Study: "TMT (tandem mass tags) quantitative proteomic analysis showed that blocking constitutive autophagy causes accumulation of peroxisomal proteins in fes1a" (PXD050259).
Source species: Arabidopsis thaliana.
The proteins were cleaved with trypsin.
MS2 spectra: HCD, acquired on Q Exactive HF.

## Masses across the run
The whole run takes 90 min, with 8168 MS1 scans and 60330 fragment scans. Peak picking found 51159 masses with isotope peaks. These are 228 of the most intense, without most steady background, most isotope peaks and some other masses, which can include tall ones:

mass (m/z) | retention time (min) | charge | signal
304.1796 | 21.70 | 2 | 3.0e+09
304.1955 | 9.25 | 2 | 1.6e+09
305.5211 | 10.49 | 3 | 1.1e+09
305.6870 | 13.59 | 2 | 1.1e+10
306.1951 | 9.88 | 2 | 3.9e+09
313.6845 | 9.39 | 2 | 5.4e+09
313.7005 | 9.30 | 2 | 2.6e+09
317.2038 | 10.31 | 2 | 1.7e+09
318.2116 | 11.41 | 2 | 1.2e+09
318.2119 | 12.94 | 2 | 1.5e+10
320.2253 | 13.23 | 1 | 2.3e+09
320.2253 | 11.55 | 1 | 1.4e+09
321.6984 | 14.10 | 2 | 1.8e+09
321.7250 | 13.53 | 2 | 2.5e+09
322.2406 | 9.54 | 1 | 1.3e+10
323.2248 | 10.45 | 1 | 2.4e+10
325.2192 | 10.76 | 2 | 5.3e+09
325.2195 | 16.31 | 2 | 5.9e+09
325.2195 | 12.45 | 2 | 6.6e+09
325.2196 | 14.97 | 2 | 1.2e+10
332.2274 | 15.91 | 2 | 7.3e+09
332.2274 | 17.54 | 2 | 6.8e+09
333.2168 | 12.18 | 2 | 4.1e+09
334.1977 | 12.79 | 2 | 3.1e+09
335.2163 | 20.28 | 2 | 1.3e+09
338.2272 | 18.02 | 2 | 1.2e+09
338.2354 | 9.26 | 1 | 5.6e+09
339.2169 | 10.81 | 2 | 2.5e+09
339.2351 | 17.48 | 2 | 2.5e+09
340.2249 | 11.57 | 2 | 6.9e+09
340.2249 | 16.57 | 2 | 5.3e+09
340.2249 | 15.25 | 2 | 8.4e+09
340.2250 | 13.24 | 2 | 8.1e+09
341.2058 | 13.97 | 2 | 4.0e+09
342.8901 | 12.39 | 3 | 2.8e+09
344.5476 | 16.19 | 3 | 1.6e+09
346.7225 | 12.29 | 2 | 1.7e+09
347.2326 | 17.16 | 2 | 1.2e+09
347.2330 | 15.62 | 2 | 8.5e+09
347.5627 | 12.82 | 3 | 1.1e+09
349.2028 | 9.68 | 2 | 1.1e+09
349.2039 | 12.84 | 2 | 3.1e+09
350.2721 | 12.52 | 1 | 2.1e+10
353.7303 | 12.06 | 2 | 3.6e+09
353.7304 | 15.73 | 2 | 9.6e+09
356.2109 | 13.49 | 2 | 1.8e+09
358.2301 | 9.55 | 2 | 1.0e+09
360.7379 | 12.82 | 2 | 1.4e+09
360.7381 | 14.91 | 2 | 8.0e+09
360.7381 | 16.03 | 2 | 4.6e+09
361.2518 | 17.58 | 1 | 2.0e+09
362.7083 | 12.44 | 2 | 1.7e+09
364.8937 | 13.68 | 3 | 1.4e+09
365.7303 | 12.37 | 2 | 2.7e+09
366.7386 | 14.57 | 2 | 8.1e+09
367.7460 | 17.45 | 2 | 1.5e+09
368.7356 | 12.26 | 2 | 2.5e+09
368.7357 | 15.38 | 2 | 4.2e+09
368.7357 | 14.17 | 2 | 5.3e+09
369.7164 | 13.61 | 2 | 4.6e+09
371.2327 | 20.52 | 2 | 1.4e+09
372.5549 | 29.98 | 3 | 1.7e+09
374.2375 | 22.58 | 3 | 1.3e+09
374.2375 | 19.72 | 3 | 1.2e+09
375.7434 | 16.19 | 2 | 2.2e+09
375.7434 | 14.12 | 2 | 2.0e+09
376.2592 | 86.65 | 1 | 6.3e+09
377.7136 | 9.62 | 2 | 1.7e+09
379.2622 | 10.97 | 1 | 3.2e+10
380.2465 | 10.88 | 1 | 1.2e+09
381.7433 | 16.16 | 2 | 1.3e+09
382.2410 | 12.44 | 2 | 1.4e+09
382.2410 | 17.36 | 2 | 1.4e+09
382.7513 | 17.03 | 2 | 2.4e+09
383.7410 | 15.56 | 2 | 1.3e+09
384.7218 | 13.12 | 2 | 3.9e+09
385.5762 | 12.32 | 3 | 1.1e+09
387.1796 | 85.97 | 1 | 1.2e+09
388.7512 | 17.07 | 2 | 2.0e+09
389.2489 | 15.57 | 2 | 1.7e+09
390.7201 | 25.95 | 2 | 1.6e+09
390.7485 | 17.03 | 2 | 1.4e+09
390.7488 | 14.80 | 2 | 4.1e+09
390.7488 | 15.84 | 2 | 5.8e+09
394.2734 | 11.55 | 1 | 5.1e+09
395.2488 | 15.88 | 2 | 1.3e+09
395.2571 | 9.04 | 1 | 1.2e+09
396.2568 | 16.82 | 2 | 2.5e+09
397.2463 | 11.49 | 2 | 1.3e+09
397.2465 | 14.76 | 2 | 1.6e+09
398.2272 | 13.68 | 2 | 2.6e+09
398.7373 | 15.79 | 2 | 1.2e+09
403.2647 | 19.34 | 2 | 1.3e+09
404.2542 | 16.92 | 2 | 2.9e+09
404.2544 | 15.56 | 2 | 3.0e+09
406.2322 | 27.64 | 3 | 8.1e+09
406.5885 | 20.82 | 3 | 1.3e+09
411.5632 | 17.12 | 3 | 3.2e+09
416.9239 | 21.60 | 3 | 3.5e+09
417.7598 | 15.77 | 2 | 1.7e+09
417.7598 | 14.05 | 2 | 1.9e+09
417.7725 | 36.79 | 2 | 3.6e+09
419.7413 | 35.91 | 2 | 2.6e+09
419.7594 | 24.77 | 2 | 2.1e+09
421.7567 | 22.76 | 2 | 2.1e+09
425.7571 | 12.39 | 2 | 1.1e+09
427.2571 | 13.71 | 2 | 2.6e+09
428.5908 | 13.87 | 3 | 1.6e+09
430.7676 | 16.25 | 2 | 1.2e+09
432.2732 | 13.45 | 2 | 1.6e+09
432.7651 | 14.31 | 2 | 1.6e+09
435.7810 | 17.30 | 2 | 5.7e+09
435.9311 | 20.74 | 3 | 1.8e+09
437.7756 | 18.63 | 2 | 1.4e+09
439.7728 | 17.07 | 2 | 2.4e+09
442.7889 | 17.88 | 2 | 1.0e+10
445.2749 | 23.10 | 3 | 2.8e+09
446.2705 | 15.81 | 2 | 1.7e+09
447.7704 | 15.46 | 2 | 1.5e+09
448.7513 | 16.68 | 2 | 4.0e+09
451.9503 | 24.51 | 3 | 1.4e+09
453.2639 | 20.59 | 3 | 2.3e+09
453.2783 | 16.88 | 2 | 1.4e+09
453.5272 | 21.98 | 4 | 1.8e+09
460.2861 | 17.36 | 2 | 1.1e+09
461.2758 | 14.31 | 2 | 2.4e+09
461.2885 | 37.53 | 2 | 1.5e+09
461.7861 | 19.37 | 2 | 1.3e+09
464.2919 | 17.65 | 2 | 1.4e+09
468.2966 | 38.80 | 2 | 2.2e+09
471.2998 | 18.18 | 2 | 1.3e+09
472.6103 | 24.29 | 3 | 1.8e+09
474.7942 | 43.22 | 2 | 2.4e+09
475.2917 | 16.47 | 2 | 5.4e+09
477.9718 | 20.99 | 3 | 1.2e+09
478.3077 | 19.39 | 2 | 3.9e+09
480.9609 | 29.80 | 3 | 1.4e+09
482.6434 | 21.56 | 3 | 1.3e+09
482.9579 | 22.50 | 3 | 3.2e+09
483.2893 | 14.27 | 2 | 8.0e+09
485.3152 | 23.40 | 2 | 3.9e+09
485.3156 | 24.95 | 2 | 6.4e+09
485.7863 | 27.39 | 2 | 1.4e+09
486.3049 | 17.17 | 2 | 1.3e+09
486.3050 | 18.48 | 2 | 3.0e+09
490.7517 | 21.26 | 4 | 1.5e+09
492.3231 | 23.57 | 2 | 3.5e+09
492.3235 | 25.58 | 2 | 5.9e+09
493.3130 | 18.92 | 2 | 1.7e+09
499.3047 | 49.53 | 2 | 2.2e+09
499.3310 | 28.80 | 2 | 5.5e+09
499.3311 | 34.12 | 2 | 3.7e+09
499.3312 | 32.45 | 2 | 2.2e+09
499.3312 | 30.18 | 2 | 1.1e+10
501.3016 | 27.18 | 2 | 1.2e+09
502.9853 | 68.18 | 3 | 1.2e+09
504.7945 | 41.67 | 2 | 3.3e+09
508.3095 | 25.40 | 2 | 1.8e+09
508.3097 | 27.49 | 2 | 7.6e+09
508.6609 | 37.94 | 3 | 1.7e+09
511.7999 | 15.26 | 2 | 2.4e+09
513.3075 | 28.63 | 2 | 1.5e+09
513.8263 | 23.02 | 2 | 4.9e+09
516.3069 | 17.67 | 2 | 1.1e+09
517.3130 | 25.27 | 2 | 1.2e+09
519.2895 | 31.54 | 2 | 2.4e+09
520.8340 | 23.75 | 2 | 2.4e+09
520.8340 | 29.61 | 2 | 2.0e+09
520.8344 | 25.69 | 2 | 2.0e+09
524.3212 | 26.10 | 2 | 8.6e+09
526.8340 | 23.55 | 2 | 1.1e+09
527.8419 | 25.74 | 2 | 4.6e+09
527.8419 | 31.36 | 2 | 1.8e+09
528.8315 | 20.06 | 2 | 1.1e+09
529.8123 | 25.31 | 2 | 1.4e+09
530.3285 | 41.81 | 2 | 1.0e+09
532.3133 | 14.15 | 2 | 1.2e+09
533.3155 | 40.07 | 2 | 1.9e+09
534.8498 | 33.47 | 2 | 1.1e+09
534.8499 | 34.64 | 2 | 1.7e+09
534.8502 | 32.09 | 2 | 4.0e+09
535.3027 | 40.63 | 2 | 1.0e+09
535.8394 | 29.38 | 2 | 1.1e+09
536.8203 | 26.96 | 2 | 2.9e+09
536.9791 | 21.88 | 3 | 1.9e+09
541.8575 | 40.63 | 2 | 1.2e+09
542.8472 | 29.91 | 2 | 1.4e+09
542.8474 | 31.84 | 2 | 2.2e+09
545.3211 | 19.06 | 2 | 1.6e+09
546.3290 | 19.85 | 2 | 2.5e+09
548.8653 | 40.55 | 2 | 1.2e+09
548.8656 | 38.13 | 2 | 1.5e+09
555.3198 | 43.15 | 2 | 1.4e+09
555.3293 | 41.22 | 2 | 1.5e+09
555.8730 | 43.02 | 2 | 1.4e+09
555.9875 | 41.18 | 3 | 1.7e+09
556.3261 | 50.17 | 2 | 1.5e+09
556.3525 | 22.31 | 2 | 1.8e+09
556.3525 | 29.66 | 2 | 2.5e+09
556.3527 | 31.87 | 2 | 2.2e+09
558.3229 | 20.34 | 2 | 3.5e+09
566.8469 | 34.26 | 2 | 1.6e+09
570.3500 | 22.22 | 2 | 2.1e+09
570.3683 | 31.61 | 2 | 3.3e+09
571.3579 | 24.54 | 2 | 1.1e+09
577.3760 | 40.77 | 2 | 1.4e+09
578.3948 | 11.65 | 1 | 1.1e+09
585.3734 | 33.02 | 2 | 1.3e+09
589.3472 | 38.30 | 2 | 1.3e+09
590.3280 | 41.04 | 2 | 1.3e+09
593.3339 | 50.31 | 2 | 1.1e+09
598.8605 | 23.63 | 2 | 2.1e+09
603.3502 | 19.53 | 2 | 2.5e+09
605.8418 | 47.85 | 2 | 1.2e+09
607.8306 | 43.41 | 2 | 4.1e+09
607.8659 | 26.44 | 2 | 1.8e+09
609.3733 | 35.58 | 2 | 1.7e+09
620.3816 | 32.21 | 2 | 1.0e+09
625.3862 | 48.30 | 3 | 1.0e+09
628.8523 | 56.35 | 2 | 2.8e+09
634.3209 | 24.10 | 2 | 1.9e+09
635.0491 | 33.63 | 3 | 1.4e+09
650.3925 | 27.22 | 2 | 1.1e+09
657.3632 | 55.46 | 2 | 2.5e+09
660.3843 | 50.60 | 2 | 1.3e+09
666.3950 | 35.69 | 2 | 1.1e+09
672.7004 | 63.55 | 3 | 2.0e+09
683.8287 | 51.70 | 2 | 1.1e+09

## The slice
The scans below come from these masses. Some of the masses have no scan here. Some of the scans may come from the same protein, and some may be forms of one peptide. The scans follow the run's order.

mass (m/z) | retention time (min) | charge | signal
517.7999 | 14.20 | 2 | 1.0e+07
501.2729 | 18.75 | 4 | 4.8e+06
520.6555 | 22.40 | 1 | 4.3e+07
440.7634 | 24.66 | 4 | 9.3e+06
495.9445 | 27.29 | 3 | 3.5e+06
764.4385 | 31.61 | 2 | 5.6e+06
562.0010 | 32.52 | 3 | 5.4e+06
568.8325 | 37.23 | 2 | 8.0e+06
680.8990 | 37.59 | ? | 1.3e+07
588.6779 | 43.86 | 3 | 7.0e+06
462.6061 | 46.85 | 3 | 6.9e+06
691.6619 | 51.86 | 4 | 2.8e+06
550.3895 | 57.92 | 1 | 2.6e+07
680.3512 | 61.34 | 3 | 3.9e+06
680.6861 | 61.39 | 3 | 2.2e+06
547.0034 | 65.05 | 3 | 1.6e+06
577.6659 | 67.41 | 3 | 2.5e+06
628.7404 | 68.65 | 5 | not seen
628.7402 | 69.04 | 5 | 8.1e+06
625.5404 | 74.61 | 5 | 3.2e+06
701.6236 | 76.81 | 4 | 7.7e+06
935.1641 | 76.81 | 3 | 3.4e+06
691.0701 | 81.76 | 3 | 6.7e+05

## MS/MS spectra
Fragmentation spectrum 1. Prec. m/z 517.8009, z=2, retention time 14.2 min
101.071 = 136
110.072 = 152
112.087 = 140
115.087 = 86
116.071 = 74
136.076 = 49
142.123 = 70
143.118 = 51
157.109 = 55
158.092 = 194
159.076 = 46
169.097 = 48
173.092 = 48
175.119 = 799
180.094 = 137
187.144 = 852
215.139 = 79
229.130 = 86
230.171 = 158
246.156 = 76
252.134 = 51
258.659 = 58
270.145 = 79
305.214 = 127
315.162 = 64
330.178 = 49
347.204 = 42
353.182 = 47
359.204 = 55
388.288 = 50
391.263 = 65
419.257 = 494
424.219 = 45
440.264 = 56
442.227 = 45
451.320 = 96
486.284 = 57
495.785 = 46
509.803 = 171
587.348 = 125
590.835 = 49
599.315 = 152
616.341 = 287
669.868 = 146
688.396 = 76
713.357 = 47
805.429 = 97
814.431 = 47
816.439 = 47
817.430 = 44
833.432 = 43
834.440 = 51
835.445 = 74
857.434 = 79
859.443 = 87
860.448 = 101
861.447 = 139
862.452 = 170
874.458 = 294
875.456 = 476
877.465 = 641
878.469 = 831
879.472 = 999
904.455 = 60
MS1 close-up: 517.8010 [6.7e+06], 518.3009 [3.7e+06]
Shortlist:
1. (+304.21)-NPATTAR | very strong
Protein: Monooxygenase 2 (MO2, O81816)
Annotation:
* 175.119 = y1
* 419.257 = b1
* 616.341 = y6
* 158.092 = y1-17
* 599.315 = y6-17
* 112.087 = immonium R-17
* 305.214 = intact tag
* 587.348 = b3
* 229.130 = y2-17
* 270.145 = internal PAT
* 688.396 = b4
* 246.156 = y2
* 391.263 = a1
* 157.109 = y1-18
* 252.134 = internal PAT-18
* 330.178 = y3-17
* 442.227 = internal PATTA
* 347.204 = y3

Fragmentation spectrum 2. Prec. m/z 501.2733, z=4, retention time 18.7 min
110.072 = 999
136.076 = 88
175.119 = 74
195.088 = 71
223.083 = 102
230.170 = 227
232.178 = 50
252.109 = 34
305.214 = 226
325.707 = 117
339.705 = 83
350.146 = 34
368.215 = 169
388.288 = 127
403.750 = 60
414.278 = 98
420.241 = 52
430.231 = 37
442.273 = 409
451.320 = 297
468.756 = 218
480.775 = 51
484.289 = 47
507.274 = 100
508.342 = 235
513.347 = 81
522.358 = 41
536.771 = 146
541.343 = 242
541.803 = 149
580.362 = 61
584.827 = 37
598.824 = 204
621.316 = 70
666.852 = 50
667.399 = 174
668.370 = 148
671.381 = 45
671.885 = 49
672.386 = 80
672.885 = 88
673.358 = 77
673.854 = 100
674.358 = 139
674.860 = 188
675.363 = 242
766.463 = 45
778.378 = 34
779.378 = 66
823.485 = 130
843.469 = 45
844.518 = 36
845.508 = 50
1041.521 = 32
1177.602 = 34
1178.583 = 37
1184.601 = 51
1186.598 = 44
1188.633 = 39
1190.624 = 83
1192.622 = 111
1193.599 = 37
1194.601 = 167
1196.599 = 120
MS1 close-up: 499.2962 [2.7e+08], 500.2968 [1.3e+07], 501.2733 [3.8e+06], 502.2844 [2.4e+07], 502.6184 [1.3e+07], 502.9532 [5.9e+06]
Shortlist:
1. (+304.21)-DK(+304.21)DDNHC(+57.02)GK(+304.21) as its M+1 isotope | very strong
Protein: Nuclear pore complex protein NUP50A (NUP50A, Q9C829)
Annotation:
* 110.072 = immonium H
* 451.320 = y1
* 508.342 = y2
* 305.214 = intact tag
* 598.824 = b5^2
* 541.803 = b4^2
* 668.370 = y3
* 420.241 = b1
* 484.289 = b3^2

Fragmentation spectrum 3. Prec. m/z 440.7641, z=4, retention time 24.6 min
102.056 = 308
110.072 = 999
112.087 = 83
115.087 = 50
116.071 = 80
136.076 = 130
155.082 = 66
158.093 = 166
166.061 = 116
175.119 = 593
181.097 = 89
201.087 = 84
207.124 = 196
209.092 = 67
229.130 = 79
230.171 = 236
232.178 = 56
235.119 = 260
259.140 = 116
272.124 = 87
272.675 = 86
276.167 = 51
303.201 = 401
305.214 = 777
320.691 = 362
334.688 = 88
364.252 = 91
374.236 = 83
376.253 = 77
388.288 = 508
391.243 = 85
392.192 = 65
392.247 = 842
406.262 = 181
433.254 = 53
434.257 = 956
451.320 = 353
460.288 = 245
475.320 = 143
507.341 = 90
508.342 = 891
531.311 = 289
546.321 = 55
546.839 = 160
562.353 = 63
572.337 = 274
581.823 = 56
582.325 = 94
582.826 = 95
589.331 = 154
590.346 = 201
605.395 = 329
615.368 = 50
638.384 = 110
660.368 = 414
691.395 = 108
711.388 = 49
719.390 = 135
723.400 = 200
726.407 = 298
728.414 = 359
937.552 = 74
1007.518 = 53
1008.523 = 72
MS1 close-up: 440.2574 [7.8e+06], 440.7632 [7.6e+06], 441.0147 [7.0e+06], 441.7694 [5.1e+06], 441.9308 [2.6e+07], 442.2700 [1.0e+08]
Shortlist:
1. (+304.21)-EPHK(+304.21)AEALTR | very strong
Protein: ATP synthase subunit epsilon, mitochondrial (At1g51650, Q96253)
Annotation:
* 110.072 = immonium H
* 434.257 = b1
* 305.214 = intact tag
* 175.119 = y1
* 660.368 = y6
* 102.056 = immonium E
* 531.311 = b2
* 460.288 = y4
* 406.262 = a1
* 158.093 = y1-17
* 546.839 = y7^2
* 589.331 = y5
* 259.140 = y2-17
* 334.688 = b3^2
* 272.124 = internal AEA
* 391.243 = b5^3
* 112.087 = immonium R-17
* 276.167 = y2
* 615.368 = y8^2

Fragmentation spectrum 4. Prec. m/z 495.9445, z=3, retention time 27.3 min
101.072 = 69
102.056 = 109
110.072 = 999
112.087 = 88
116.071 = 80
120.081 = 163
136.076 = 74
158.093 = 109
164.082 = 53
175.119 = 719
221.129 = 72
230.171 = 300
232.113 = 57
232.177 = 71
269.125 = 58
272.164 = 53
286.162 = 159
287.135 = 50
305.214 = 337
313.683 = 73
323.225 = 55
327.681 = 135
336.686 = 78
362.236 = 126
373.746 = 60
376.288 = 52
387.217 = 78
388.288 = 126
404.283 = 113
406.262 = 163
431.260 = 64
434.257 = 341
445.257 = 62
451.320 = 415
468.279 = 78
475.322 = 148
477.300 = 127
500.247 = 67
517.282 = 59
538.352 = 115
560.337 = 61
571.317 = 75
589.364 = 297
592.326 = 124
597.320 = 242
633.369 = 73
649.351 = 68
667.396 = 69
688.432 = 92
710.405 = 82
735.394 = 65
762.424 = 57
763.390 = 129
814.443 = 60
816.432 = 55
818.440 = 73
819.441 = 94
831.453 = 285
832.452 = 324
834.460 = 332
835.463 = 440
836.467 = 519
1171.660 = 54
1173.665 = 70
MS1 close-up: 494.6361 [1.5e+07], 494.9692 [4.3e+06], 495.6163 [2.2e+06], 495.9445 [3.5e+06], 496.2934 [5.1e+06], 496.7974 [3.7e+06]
Shortlist:
1. (+304.21)-EHTFESK(+304.21) | strong
Protein: Protein VACUOLELESS1 (VCL1, Q93VQ0)
Annotation:
* 110.072 = immonium H
* 451.320 = y1
* 434.257 = b1
* 305.214 = intact tag
* 120.081 = immonium F
* 406.262 = a1
* 286.162 = b2^2
* 327.681 = b3-18^2
* 538.352 = y2
* 102.056 = immonium E
* 336.686 = b3^2
* 571.317 = b2
* 667.396 = y3

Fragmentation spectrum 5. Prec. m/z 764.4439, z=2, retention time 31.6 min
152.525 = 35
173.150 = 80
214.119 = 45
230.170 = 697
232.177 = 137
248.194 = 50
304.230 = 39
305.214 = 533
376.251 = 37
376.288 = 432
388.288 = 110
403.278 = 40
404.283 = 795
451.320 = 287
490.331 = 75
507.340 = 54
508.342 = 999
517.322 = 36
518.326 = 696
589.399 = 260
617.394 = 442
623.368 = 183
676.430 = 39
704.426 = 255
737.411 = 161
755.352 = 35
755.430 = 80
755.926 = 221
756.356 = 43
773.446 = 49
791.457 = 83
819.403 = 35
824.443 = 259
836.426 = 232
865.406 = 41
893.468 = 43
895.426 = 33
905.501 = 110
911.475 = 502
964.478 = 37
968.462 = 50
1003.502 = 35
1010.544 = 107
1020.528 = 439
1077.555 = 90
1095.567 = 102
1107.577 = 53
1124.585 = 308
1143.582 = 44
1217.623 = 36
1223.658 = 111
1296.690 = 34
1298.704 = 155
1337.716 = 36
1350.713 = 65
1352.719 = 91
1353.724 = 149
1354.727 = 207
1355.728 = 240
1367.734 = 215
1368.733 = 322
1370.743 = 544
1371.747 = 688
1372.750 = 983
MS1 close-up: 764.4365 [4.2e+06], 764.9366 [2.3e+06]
Shortlist:
1. (+304.21)-VNVSSNDGK(+304.21) | strong
Protein: Nuclear pore complex protein NUP50A (NUP50A, Q9C829)
Annotation:
* 508.342 = y2
* 404.283 = b1
* 518.326 = b2
* 305.214 = intact tag
* 911.475 = y6
* 617.394 = b3
* 1020.528 = b7
* 376.288 = a1
* 1124.585 = y8
* 451.320 = y1
* 589.399 = a3
* 824.443 = y5
* 704.426 = b4
* 755.926 = p-17^2
* 623.368 = y3
* 737.411 = y4
* 905.501 = b6
* 1010.544 = y7
* 1077.555 = b8
* 791.457 = b5
* 755.430 = p-18^2
* 490.331 = a2
* 773.446 = b5-18
* 214.119 = internal NV
* 893.468 = y6-18
* 676.430 = a4
* 1003.502 = b7-17

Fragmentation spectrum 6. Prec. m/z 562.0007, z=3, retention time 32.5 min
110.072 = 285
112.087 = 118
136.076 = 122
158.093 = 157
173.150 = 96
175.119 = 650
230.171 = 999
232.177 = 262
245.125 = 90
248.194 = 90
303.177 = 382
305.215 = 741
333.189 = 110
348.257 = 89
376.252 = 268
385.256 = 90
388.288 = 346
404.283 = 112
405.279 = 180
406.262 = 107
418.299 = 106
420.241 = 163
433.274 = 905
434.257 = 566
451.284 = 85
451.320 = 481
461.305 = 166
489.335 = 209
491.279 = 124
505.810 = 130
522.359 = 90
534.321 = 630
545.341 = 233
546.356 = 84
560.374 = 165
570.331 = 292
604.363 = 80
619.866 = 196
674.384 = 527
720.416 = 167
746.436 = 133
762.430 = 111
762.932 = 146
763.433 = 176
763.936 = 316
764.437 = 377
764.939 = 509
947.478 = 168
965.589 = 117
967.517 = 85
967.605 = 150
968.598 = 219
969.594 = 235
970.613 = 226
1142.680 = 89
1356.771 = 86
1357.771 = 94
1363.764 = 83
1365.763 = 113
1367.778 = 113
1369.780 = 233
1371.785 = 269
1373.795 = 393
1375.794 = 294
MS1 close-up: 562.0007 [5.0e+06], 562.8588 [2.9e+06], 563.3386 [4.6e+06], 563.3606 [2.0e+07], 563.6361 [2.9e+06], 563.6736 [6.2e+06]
Shortlist:
1. (+304.21)-K(+304.21)ASDEVLASR | very strong
Protein: Nuclear pore complex protein NUP50A (NUP50A, Q9C829)
Annotation:
* 305.215 = intact tag
* 175.119 = y1
* 674.384 = y6
* 570.331 = b5^2
* 545.341 = y5
* 619.866 = b6^2
* 947.478 = y9
* 158.093 = y1-17
* 746.436 = b9-18^2
* 505.810 = b4^2
* 112.087 = immonium R-17
* 333.189 = y3
* 245.125 = y2-17

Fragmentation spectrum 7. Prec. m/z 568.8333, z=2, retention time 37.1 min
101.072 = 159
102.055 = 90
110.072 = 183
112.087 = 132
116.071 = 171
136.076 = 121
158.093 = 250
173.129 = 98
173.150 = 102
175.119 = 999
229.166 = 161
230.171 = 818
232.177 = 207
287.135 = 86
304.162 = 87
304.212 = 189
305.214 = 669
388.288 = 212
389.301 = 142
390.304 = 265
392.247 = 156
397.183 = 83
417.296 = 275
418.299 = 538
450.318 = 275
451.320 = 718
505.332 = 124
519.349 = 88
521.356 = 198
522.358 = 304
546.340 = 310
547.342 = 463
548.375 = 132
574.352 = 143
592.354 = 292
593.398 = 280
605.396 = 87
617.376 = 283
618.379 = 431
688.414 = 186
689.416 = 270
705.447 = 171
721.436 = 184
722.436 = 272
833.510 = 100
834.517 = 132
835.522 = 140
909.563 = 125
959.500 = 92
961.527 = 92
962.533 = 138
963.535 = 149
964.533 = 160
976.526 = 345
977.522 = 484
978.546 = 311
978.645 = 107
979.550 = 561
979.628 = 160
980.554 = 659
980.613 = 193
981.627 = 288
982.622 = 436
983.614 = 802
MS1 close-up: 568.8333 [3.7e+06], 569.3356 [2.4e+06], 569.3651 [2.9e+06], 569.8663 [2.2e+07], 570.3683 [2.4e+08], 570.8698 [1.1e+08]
Shortlist:
1. (+304.21)-SLSLQER | very strong
Protein: Magnesium-protoporphyrin IX methyltransferase (CHLM, A0A1P8B4G1) (or a close relative)
Annotation:
* 175.119 = y1
* 305.214 = intact tag
* 158.093 = y1-17
* 705.447 = b4
* 101.072 = immonium Q
* 392.247 = b1
* 574.352 = b3-18
* 112.087 = immonium R-17
* 505.332 = b2
* 833.510 = b5
* 102.055 = immonium E
* 304.162 = y2
* 287.135 = y2-17

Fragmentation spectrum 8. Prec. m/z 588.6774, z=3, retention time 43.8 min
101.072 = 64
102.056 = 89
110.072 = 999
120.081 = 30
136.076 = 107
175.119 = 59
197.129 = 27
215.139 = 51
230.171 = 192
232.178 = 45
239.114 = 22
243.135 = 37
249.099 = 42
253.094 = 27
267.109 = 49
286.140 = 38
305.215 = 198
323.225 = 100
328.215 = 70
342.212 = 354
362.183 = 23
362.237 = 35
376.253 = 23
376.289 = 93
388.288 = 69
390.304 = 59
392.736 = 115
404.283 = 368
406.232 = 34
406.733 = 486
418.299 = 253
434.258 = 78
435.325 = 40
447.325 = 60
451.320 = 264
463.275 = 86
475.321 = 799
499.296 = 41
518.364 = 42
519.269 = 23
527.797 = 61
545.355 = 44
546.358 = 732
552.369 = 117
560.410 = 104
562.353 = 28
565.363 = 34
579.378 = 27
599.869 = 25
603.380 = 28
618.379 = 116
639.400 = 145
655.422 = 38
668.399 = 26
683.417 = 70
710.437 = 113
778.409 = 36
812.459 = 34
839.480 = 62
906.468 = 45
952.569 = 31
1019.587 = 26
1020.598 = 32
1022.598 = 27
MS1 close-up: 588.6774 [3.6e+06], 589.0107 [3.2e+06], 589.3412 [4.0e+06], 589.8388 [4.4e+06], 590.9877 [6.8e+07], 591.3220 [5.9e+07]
Shortlist:
1. (+304.21)-IQHELEASTK(+304.21) | very strong
Protein: Protein VACUOLELESS1 (VCL1, Q93VQ0)
Annotation:
* 110.072 = immonium H
* 546.358 = b2
* 406.733 = b4^2
* 342.212 = b3^2
* 451.320 = y1
* 418.299 = b1
* 305.215 = intact tag
* 639.400 = y3
* 552.369 = y2
* 710.437 = y4
* 102.056 = immonium E
* 463.275 = b5^2
* 683.417 = b3
* 101.072 = immonium Q
* 839.480 = y5
* 527.797 = b6^2
* 390.304 = a1
* 215.139 = internal EL-28
* 267.109 = internal HE
* 249.099 = internal HE-18
* 518.364 = a2
* 655.422 = a3
* 243.135 = internal EL
* 812.459 = b4
* 952.569 = y6
* 239.114 = internal HE-28

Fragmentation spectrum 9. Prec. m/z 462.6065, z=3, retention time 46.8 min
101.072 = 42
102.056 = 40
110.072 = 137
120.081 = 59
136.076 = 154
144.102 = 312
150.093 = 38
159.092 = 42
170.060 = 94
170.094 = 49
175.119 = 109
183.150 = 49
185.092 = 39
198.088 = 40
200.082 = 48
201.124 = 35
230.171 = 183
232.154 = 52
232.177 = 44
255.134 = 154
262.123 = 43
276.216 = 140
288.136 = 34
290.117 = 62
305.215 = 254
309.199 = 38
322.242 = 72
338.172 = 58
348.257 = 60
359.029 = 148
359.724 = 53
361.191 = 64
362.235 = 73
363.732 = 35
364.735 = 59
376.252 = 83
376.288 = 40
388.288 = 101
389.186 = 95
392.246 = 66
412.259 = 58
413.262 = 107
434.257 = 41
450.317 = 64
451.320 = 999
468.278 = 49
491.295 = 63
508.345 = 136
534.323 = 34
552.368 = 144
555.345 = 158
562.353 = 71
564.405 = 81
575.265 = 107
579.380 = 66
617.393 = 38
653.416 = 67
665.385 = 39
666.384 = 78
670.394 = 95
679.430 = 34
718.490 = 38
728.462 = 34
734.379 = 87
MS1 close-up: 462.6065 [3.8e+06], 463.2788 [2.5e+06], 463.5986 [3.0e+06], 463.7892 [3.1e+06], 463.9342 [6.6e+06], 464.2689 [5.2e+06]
Shortlist: unknown

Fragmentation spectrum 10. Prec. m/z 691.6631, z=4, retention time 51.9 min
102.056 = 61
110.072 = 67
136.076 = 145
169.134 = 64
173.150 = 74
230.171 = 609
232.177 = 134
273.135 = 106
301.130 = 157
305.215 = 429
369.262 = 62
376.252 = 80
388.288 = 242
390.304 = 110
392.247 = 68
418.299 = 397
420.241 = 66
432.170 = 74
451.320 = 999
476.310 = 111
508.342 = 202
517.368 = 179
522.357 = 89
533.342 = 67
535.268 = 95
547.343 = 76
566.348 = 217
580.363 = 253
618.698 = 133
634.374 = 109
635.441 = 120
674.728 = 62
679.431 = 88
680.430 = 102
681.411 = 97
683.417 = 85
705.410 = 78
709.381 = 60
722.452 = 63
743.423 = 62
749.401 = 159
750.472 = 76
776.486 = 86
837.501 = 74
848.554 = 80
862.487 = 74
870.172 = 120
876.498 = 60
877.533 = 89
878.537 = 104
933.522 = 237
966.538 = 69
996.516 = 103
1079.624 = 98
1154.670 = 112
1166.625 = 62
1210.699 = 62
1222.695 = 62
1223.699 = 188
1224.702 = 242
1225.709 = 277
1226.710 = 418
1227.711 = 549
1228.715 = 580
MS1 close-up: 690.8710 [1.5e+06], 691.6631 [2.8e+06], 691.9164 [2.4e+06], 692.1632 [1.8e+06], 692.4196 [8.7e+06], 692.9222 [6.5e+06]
Shortlist:
1. (+304.21)-K(+304.21)VDVK(+304.21)DAVGEETEK(+304.21) | strong
Protein: Nuclear pore complex protein NUP50A (NUP50A, Q9C829)
Annotation:
* 451.320 = y1
* 305.215 = intact tag
* 580.363 = y2
* 476.310 = b3^2
* 996.516 = y6
* 681.411 = y3
* 533.342 = b6^3
* 369.262 = b1^2
* 1166.625 = y8
* 102.056 = immonium E

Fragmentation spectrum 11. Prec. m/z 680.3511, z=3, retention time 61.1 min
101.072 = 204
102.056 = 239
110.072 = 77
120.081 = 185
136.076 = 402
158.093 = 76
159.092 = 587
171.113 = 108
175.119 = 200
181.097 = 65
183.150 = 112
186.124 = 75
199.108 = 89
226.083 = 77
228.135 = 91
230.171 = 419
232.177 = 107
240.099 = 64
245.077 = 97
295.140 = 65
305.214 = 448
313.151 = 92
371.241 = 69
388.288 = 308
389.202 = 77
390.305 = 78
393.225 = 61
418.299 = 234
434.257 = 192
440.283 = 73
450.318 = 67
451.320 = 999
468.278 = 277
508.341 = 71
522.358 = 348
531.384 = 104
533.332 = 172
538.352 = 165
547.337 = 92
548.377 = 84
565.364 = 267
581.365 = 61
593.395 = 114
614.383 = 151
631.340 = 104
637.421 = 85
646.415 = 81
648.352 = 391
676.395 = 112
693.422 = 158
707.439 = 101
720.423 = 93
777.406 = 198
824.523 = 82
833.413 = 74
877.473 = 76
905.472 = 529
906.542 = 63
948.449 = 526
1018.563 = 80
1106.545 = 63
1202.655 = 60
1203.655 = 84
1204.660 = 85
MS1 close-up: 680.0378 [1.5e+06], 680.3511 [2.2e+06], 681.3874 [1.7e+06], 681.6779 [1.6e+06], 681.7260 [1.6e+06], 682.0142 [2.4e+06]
Shortlist:
1. (+304.21)-YYSDDWPTNAAK(+304.21) | strong
Protein: Coatomer subunit zeta-2 (At3g09800, Q84LG4)
Annotation:
* 451.320 = y1
* 159.092 = immonium W
* 305.214 = intact tag
* 136.076 = immonium Y
* 522.358 = y2
* 468.278 = b1
* 593.395 = y3
* 631.340 = b2
* 707.439 = y4
* 313.151 = internal PTN
* 440.283 = a1
* 295.140 = internal PTN-18

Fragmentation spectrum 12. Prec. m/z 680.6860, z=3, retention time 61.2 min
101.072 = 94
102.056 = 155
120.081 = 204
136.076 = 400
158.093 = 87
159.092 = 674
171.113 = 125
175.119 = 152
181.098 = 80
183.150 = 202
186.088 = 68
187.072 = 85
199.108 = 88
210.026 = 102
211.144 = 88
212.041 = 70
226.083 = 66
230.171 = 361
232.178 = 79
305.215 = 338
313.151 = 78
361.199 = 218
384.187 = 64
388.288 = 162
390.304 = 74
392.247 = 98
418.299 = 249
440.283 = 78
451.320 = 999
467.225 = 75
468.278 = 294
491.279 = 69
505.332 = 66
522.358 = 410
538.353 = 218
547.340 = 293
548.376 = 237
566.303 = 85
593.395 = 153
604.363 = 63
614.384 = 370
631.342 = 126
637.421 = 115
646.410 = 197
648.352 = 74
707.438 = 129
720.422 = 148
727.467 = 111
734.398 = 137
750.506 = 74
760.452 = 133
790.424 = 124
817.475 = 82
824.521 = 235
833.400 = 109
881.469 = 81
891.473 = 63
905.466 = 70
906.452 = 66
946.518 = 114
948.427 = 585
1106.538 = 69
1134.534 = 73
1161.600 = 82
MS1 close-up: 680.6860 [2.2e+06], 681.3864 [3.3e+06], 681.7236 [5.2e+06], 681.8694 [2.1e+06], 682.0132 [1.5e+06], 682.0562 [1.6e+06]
Shortlist:
1. (+304.21)-YYSDDWPTNAAK(+304.21) as its M+1 isotope | very strong
Protein: Coatomer subunit zeta-2 (At3g09800, Q84LG4)
Annotation:
* 451.320 = y1
* 159.092 = immonium W
* 948.427 = b5
* 522.358 = y2
* 136.076 = immonium Y
* 305.215 = intact tag
* 468.278 = b1
* 593.395 = y3
* 707.438 = y4
* 631.342 = b2
* 833.400 = b4
* 313.151 = internal PTN
* 440.283 = a1
* 505.332 = y2-17
* 384.187 = internal PTNA

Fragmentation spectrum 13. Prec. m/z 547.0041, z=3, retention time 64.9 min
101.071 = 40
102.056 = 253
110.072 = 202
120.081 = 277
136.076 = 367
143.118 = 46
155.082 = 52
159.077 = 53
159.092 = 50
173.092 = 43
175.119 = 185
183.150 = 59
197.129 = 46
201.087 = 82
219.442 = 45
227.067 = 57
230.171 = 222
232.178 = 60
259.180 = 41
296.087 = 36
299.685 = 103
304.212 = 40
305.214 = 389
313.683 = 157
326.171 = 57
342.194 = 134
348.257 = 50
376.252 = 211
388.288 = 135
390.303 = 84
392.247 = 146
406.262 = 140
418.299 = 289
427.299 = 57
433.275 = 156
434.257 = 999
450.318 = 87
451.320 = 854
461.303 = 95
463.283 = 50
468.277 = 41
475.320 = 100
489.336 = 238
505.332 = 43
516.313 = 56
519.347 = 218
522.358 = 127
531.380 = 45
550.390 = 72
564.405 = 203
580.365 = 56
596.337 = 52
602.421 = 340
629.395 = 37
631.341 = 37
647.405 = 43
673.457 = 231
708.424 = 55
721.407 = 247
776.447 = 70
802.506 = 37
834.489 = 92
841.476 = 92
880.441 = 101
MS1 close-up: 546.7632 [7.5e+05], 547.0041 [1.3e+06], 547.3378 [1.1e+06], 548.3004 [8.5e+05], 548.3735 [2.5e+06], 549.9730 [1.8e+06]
Shortlist:
1. (+304.21)-ALLAEDSALK(+304.21) | very strong
Protein: Succinate dehydrogenase subunit 7B, mitochondrial (SDH7B, Q3E870)
Annotation:
* 451.320 = y1
* 305.214 = intact tag
* 602.421 = b3
* 102.056 = immonium E
* 489.336 = b2
* 673.457 = b4
* 376.252 = b1
* 564.405 = y2
* 348.257 = a1
* 802.506 = b5

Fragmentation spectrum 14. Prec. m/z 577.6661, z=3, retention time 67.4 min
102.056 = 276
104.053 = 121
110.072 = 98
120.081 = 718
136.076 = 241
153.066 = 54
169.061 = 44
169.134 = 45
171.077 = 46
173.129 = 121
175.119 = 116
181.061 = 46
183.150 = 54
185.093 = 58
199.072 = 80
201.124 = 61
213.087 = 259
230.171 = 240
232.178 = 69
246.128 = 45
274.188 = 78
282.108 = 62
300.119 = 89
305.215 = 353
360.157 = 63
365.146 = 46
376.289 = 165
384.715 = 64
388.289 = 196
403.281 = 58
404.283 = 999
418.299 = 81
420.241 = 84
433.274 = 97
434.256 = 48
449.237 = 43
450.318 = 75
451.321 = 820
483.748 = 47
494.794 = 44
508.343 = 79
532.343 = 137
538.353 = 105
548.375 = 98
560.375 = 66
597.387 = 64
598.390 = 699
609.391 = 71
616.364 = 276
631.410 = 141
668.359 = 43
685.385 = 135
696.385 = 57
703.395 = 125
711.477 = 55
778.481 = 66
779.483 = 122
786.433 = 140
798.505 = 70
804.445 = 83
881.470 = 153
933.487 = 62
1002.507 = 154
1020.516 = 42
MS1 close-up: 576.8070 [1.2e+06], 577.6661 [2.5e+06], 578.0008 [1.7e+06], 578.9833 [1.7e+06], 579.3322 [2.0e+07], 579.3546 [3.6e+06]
Shortlist:
1. (+304.21)-VPDSTESIFK(+304.21) | very strong
Protein: Protein VACUOLELESS1 (VCL1, Q93VQ0)
Annotation:
* 404.283 = b1
* 451.321 = y1
* 120.081 = immonium F
* 598.390 = y2
* 305.215 = intact tag
* 102.056 = immonium E
* 616.364 = b3
* 213.087 = internal PD
* 376.289 = a1
* 1002.507 = b7-18
* 786.433 = b5-18
* 685.385 = b4-18
* 703.395 = b4
* 173.129 = internal SI-28
* 300.119 = internal PDS
* 804.445 = b5
* 798.505 = y4
* 282.108 = internal PDS-18
* 933.487 = b6
* 201.124 = internal SI
* 185.093 = internal PD-28
* 711.477 = y3
* 1020.516 = b7

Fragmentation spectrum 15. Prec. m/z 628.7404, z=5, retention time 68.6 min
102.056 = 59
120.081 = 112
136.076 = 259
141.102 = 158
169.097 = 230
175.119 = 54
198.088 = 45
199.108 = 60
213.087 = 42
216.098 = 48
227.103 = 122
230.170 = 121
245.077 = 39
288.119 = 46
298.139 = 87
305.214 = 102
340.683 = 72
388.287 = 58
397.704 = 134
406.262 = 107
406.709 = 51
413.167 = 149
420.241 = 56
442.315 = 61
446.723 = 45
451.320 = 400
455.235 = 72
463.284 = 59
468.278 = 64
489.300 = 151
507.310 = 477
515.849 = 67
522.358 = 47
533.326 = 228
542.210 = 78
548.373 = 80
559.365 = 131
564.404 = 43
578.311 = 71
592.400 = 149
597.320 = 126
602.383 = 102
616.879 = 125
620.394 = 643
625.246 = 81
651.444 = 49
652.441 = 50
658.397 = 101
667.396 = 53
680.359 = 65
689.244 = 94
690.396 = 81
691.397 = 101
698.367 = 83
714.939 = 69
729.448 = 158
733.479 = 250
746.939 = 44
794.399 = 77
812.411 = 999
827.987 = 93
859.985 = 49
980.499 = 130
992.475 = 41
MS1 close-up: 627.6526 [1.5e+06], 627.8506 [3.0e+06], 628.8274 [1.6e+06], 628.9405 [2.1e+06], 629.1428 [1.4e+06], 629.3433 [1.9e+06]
Shortlist:
1. (+304.21)-TTILPAEDEM(+15.99)PEIM(+15.99)DSFK(+304.21)K(+304.21) | very strong
Protein: Glutamate--glyoxylate aminotransferase 1 (GGAT1, Q9LR30)
Annotation:
* 620.394 = b3
* 507.310 = b2
* 451.320 = y1
* 733.479 = b4
* 489.300 = b2-18
* 592.400 = a3
* 413.167 = internal PAED
* 559.365 = y4^2
* 616.879 = y5^2
* 120.081 = immonium F
* 406.262 = b1
* 602.383 = b3-18
* 305.214 = intact tag
* 658.397 = y6-64^2
* 689.244 = internal PAEDEM(+15.99)
* 827.987 = y9-64^2
* 298.139 = internal PAE
* 690.396 = y6^2
* 542.210 = internal PAEDE
* 714.939 = y7-64^2
* 515.849 = y3^2
* 442.315 = y2^2
* 102.056 = immonium E
* 859.985 = y9^2
* 746.939 = y7^2

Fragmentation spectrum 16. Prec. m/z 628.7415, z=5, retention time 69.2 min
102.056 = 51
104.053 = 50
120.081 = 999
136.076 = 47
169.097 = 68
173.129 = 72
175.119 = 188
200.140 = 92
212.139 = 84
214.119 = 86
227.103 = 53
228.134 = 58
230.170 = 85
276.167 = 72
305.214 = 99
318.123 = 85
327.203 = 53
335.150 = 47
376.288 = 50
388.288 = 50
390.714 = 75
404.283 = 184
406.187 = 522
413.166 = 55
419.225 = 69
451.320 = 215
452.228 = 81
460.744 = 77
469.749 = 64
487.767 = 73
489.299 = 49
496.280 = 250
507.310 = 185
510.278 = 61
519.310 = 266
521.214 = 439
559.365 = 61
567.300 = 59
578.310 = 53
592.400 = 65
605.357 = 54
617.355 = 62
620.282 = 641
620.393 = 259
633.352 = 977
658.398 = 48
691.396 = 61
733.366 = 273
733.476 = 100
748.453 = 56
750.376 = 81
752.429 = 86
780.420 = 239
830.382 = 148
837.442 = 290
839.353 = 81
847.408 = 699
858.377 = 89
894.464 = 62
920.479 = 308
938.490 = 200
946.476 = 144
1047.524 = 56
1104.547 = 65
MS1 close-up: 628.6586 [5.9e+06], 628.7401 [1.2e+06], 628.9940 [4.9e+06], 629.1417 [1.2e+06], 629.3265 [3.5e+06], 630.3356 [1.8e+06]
Same precursor as scan 15. Shared peaks include that scan's b2, b3, b4, y1 and y4^2.
Shortlist:
1. (+304.21)-TTILPAEDEM(+15.99)PEIM(+15.99)DSFK(+304.21)K(+304.21) | strong
Protein: Glutamate--glyoxylate aminotransferase 1 (GGAT1, Q9LR30)
Annotation:
* 120.081 = immonium F
* 620.393 = b3
* 451.320 = y1
* 507.310 = b2
* 733.476 = b4
* 305.214 = intact tag
* 592.400 = a3
* 559.365 = y4^2
* 102.056 = immonium E
* 104.053 = immonium M
* 489.299 = b2-18
Likely co-fragmented peptide: (+304.21)-VDNFGTVNLVDAC(+57.02)R [z=3] - y1 175.119, y2 335.150, y3 406.187, b2 519.310, y4 521.214, y5 620.282, b3 633.352, y6 733.366, b4 780.420, b5 837.442, y7 847.408, b6 938.490, y8 946.476, y9 1047.524, y10 1104.547

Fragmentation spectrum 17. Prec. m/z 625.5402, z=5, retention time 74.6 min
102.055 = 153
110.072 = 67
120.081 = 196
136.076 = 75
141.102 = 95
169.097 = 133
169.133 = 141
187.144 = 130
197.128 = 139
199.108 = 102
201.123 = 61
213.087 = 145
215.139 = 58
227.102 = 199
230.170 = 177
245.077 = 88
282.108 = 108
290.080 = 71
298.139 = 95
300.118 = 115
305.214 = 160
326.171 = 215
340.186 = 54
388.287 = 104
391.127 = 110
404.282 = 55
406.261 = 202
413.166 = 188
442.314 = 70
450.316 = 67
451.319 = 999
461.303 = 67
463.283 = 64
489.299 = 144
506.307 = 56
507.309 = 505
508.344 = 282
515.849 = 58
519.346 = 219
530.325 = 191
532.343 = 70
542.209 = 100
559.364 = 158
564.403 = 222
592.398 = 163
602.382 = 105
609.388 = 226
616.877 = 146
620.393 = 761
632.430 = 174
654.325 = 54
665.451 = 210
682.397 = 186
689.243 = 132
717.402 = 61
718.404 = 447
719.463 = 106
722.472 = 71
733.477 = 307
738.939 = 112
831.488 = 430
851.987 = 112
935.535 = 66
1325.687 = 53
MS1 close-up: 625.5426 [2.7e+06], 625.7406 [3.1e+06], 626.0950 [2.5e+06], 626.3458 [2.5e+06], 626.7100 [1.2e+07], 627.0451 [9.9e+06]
Compared with scan 15, the neutral mass is about 16.00 Da lighter. Shared peaks include that scan's b2, b3, b4, y1, y2^2, y3^2, y4^2 and y5^2. Moved by the same mass, divided by the ion's charge: scan 15's y6^2 to 682.397, y7^2 to 738.939, y9^2 to 851.987.
Shortlist:
1. (+304.21)-TTILPAEDEM(+15.99)PEIMDSFK(+304.21)K(+304.21) | very strong
Protein: Glutamate--glyoxylate aminotransferase 1 (GGAT1, Q9LR30)
Annotation:
* 451.319 = y1
* 620.393 = b3
* 507.309 = b2
* 733.477 = b4
* 406.261 = b1
* 120.081 = immonium F
* 413.166 = internal PAED
* 682.397 = y6^2
* 592.398 = a3
* 305.214 = intact tag
* 559.364 = y4^2
* 102.055 = immonium E
* 616.877 = y5^2
* 489.299 = b2-18
* 689.243 = internal PAEDEM(+15.99)
* 851.987 = y9^2
* 738.939 = y7^2
* 602.382 = b3-18
* 542.209 = internal PAEDE
* 298.139 = internal PAE
* 442.314 = y2^2
* 515.849 = y3^2
* 340.186 = internal PEI

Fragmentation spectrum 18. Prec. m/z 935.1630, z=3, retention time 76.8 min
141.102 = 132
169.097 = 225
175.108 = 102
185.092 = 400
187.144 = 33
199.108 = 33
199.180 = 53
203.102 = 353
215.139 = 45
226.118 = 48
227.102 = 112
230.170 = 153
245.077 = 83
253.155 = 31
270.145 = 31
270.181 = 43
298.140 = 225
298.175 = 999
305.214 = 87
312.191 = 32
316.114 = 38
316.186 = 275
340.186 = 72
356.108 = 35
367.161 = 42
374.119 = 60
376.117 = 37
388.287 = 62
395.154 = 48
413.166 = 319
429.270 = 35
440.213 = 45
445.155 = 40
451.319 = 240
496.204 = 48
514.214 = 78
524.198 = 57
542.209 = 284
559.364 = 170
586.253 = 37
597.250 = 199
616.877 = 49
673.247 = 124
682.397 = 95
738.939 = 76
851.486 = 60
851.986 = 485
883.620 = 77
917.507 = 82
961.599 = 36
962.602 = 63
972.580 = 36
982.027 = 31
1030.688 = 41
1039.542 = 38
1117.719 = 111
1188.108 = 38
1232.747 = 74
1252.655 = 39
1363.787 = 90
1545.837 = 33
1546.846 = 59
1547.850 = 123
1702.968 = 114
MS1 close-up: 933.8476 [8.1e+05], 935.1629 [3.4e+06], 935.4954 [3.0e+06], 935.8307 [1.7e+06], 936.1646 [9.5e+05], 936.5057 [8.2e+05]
Relative to scan 17, the neutral mass is about 320.20 Da lighter. The peaks in common include that scan's y1, y4^2, y5^2, y6^2, y7^2 and y9^2.
Shortlist:
1. TTILPAEDEMPEIMDSFK(+304.21)K(+304.21) | very strong
Protein: Glutamate--glyoxylate aminotransferase 1 (GGAT1, Q9LR30)
Annotation:
* 298.175 = b3-18
* 851.986 = y9^2
* 185.092 = b2-18
* 203.102 = b2
* 413.166 = internal PAED
* 542.209 = internal PAEDE
* 316.186 = b3
* 451.319 = y1
* 298.140 = internal PAE
* 169.097 = internal PA
* 559.364 = y4^2
* 141.102 = internal PA-28
* 673.247 = internal PAEDEM
* 1702.968 = y9
* 227.102 = internal PE
* 1117.719 = y4
* 175.108 = a2
* 682.397 = y6^2
* 1363.787 = y6
* 305.214 = intact tag
* 245.077 = internal ED
* 917.507 = y10^2
* 883.620 = y2
* 738.939 = y7^2
* 1232.747 = y5
* 340.186 = internal PEI
* 374.119 = internal EDE
* 616.877 = y5^2
* 215.139 = internal TI
* 1030.688 = y3
* 445.155 = internal AEDE
* 316.114 = internal AED
* 1188.108 = y15^2
* 1039.542 = y12^2
* 376.117 = internal DEM
* 586.253 = internal PEIMD
* 356.108 = internal EDE-18
* 429.270 = b4
* 187.144 = internal TI-28
* 199.108 = internal PE-28
* 982.027 = y11^2

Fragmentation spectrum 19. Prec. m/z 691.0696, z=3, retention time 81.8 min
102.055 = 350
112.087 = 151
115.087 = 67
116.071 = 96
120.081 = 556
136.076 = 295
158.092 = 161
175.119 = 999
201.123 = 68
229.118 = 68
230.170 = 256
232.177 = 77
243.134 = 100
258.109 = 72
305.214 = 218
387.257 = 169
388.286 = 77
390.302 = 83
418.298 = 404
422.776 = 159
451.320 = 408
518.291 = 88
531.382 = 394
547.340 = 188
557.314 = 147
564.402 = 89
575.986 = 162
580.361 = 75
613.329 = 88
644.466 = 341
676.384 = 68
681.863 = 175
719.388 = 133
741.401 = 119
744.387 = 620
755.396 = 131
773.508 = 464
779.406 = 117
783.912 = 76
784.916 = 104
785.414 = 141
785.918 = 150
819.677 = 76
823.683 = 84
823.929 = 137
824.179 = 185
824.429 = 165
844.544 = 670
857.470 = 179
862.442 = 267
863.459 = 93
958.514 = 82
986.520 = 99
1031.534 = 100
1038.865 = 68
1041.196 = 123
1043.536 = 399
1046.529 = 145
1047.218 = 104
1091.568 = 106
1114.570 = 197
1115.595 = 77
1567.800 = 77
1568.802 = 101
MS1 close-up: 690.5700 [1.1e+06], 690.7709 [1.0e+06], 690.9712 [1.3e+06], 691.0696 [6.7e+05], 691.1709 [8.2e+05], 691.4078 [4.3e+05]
Shortlist:
1. (+304.21)-LLLEALAGELPEETIR | very strong
Protein: Monooxygenase 2 (MO2, O81816)
Annotation:
* 175.119 = y1
* 844.544 = b5
* 744.387 = y6
* 773.508 = b4
* 418.298 = b1
* 1043.536 = y9
* 531.382 = b2
* 102.055 = immonium E
* 644.466 = b3
* 305.214 = intact tag
* 1114.570 = y10
* 857.470 = y7
* 158.092 = y1-17
* 112.087 = immonium R-17
* 243.134 = internal LE
* 986.520 = y8
* 518.291 = y4
* 390.302 = a1
* 258.109 = internal AGE

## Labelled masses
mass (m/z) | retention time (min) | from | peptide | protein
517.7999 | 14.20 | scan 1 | (+304.21)-NPATTAR | MO2
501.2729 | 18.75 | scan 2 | (+304.21)-DK(+304.21)DDNHC(+57.02)GK(+304.21) as its M+1 isotope | NUP50A
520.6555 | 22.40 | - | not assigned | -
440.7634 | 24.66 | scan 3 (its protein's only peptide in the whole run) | (+304.21)-EPHK(+304.21)AEALTR | At1g51650 (rests on one peptide)
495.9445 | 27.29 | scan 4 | (+304.21)-EHTFESK(+304.21) | VCL1
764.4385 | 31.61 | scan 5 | (+304.21)-VNVSSNDGK(+304.21) | NUP50A
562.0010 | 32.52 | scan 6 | (+304.21)-K(+304.21)ASDEVLASR | NUP50A
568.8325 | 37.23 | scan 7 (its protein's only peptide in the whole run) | (+304.21)-SLSLQER | CHLM (or a close relative) (rests on one peptide)
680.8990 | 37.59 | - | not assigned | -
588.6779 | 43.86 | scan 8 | (+304.21)-IQHELEASTK(+304.21) | VCL1
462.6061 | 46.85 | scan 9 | not assigned | -
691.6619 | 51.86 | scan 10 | (+304.21)-K(+304.21)VDVK(+304.21)DAVGEETEK(+304.21) | NUP50A
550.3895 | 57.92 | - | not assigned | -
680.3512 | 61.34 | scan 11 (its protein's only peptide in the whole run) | (+304.21)-YYSDDWPTNAAK(+304.21) | At3g09800 (rests on one peptide)
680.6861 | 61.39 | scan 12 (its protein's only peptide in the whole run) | (+304.21)-YYSDDWPTNAAK(+304.21) as its M+1 isotope | At3g09800 (rests on one peptide)
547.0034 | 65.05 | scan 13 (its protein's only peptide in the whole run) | (+304.21)-ALLAEDSALK(+304.21) | SDH7B (rests on one peptide)
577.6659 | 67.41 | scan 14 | (+304.21)-VPDSTESIFK(+304.21) | VCL1
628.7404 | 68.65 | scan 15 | (+304.21)-TTILPAEDEM(+15.99)PEIM(+15.99)DSFK(+304.21)K(+304.21) | GGAT1
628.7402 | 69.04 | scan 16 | (+304.21)-TTILPAEDEM(+15.99)PEIM(+15.99)DSFK(+304.21)K(+304.21) | GGAT1
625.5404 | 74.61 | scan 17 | (+304.21)-TTILPAEDEM(+15.99)PEIMDSFK(+304.21)K(+304.21) | GGAT1
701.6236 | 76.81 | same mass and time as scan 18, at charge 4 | TTILPAEDEMPEIMDSFK(+304.21)K(+304.21) | GGAT1
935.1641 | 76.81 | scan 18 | TTILPAEDEMPEIMDSFK(+304.21)K(+304.21) | GGAT1
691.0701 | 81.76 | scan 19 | (+304.21)-LLLEALAGELPEETIR | MO2

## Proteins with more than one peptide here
- Scans 1 and 19: 2 peptides of Monooxygenase 2 (MO2, O81816). These scans cover residues 108-123 and 171-177 of its 407 residues.
- Scans 2, 5, 6 and 10: 4 peptides of Nuclear pore complex protein NUP50A (NUP50A, Q9C829). These scans cover residues 43-52, 126-139, 142-150 and 332-340 of its 440 residues.
- Scans 4, 8 and 14: 3 peptides of Protein VACUOLELESS1 (VCL1, Q93VQ0). These scans cover residues 346-355, 683-689 and 700-709 of its 858 residues.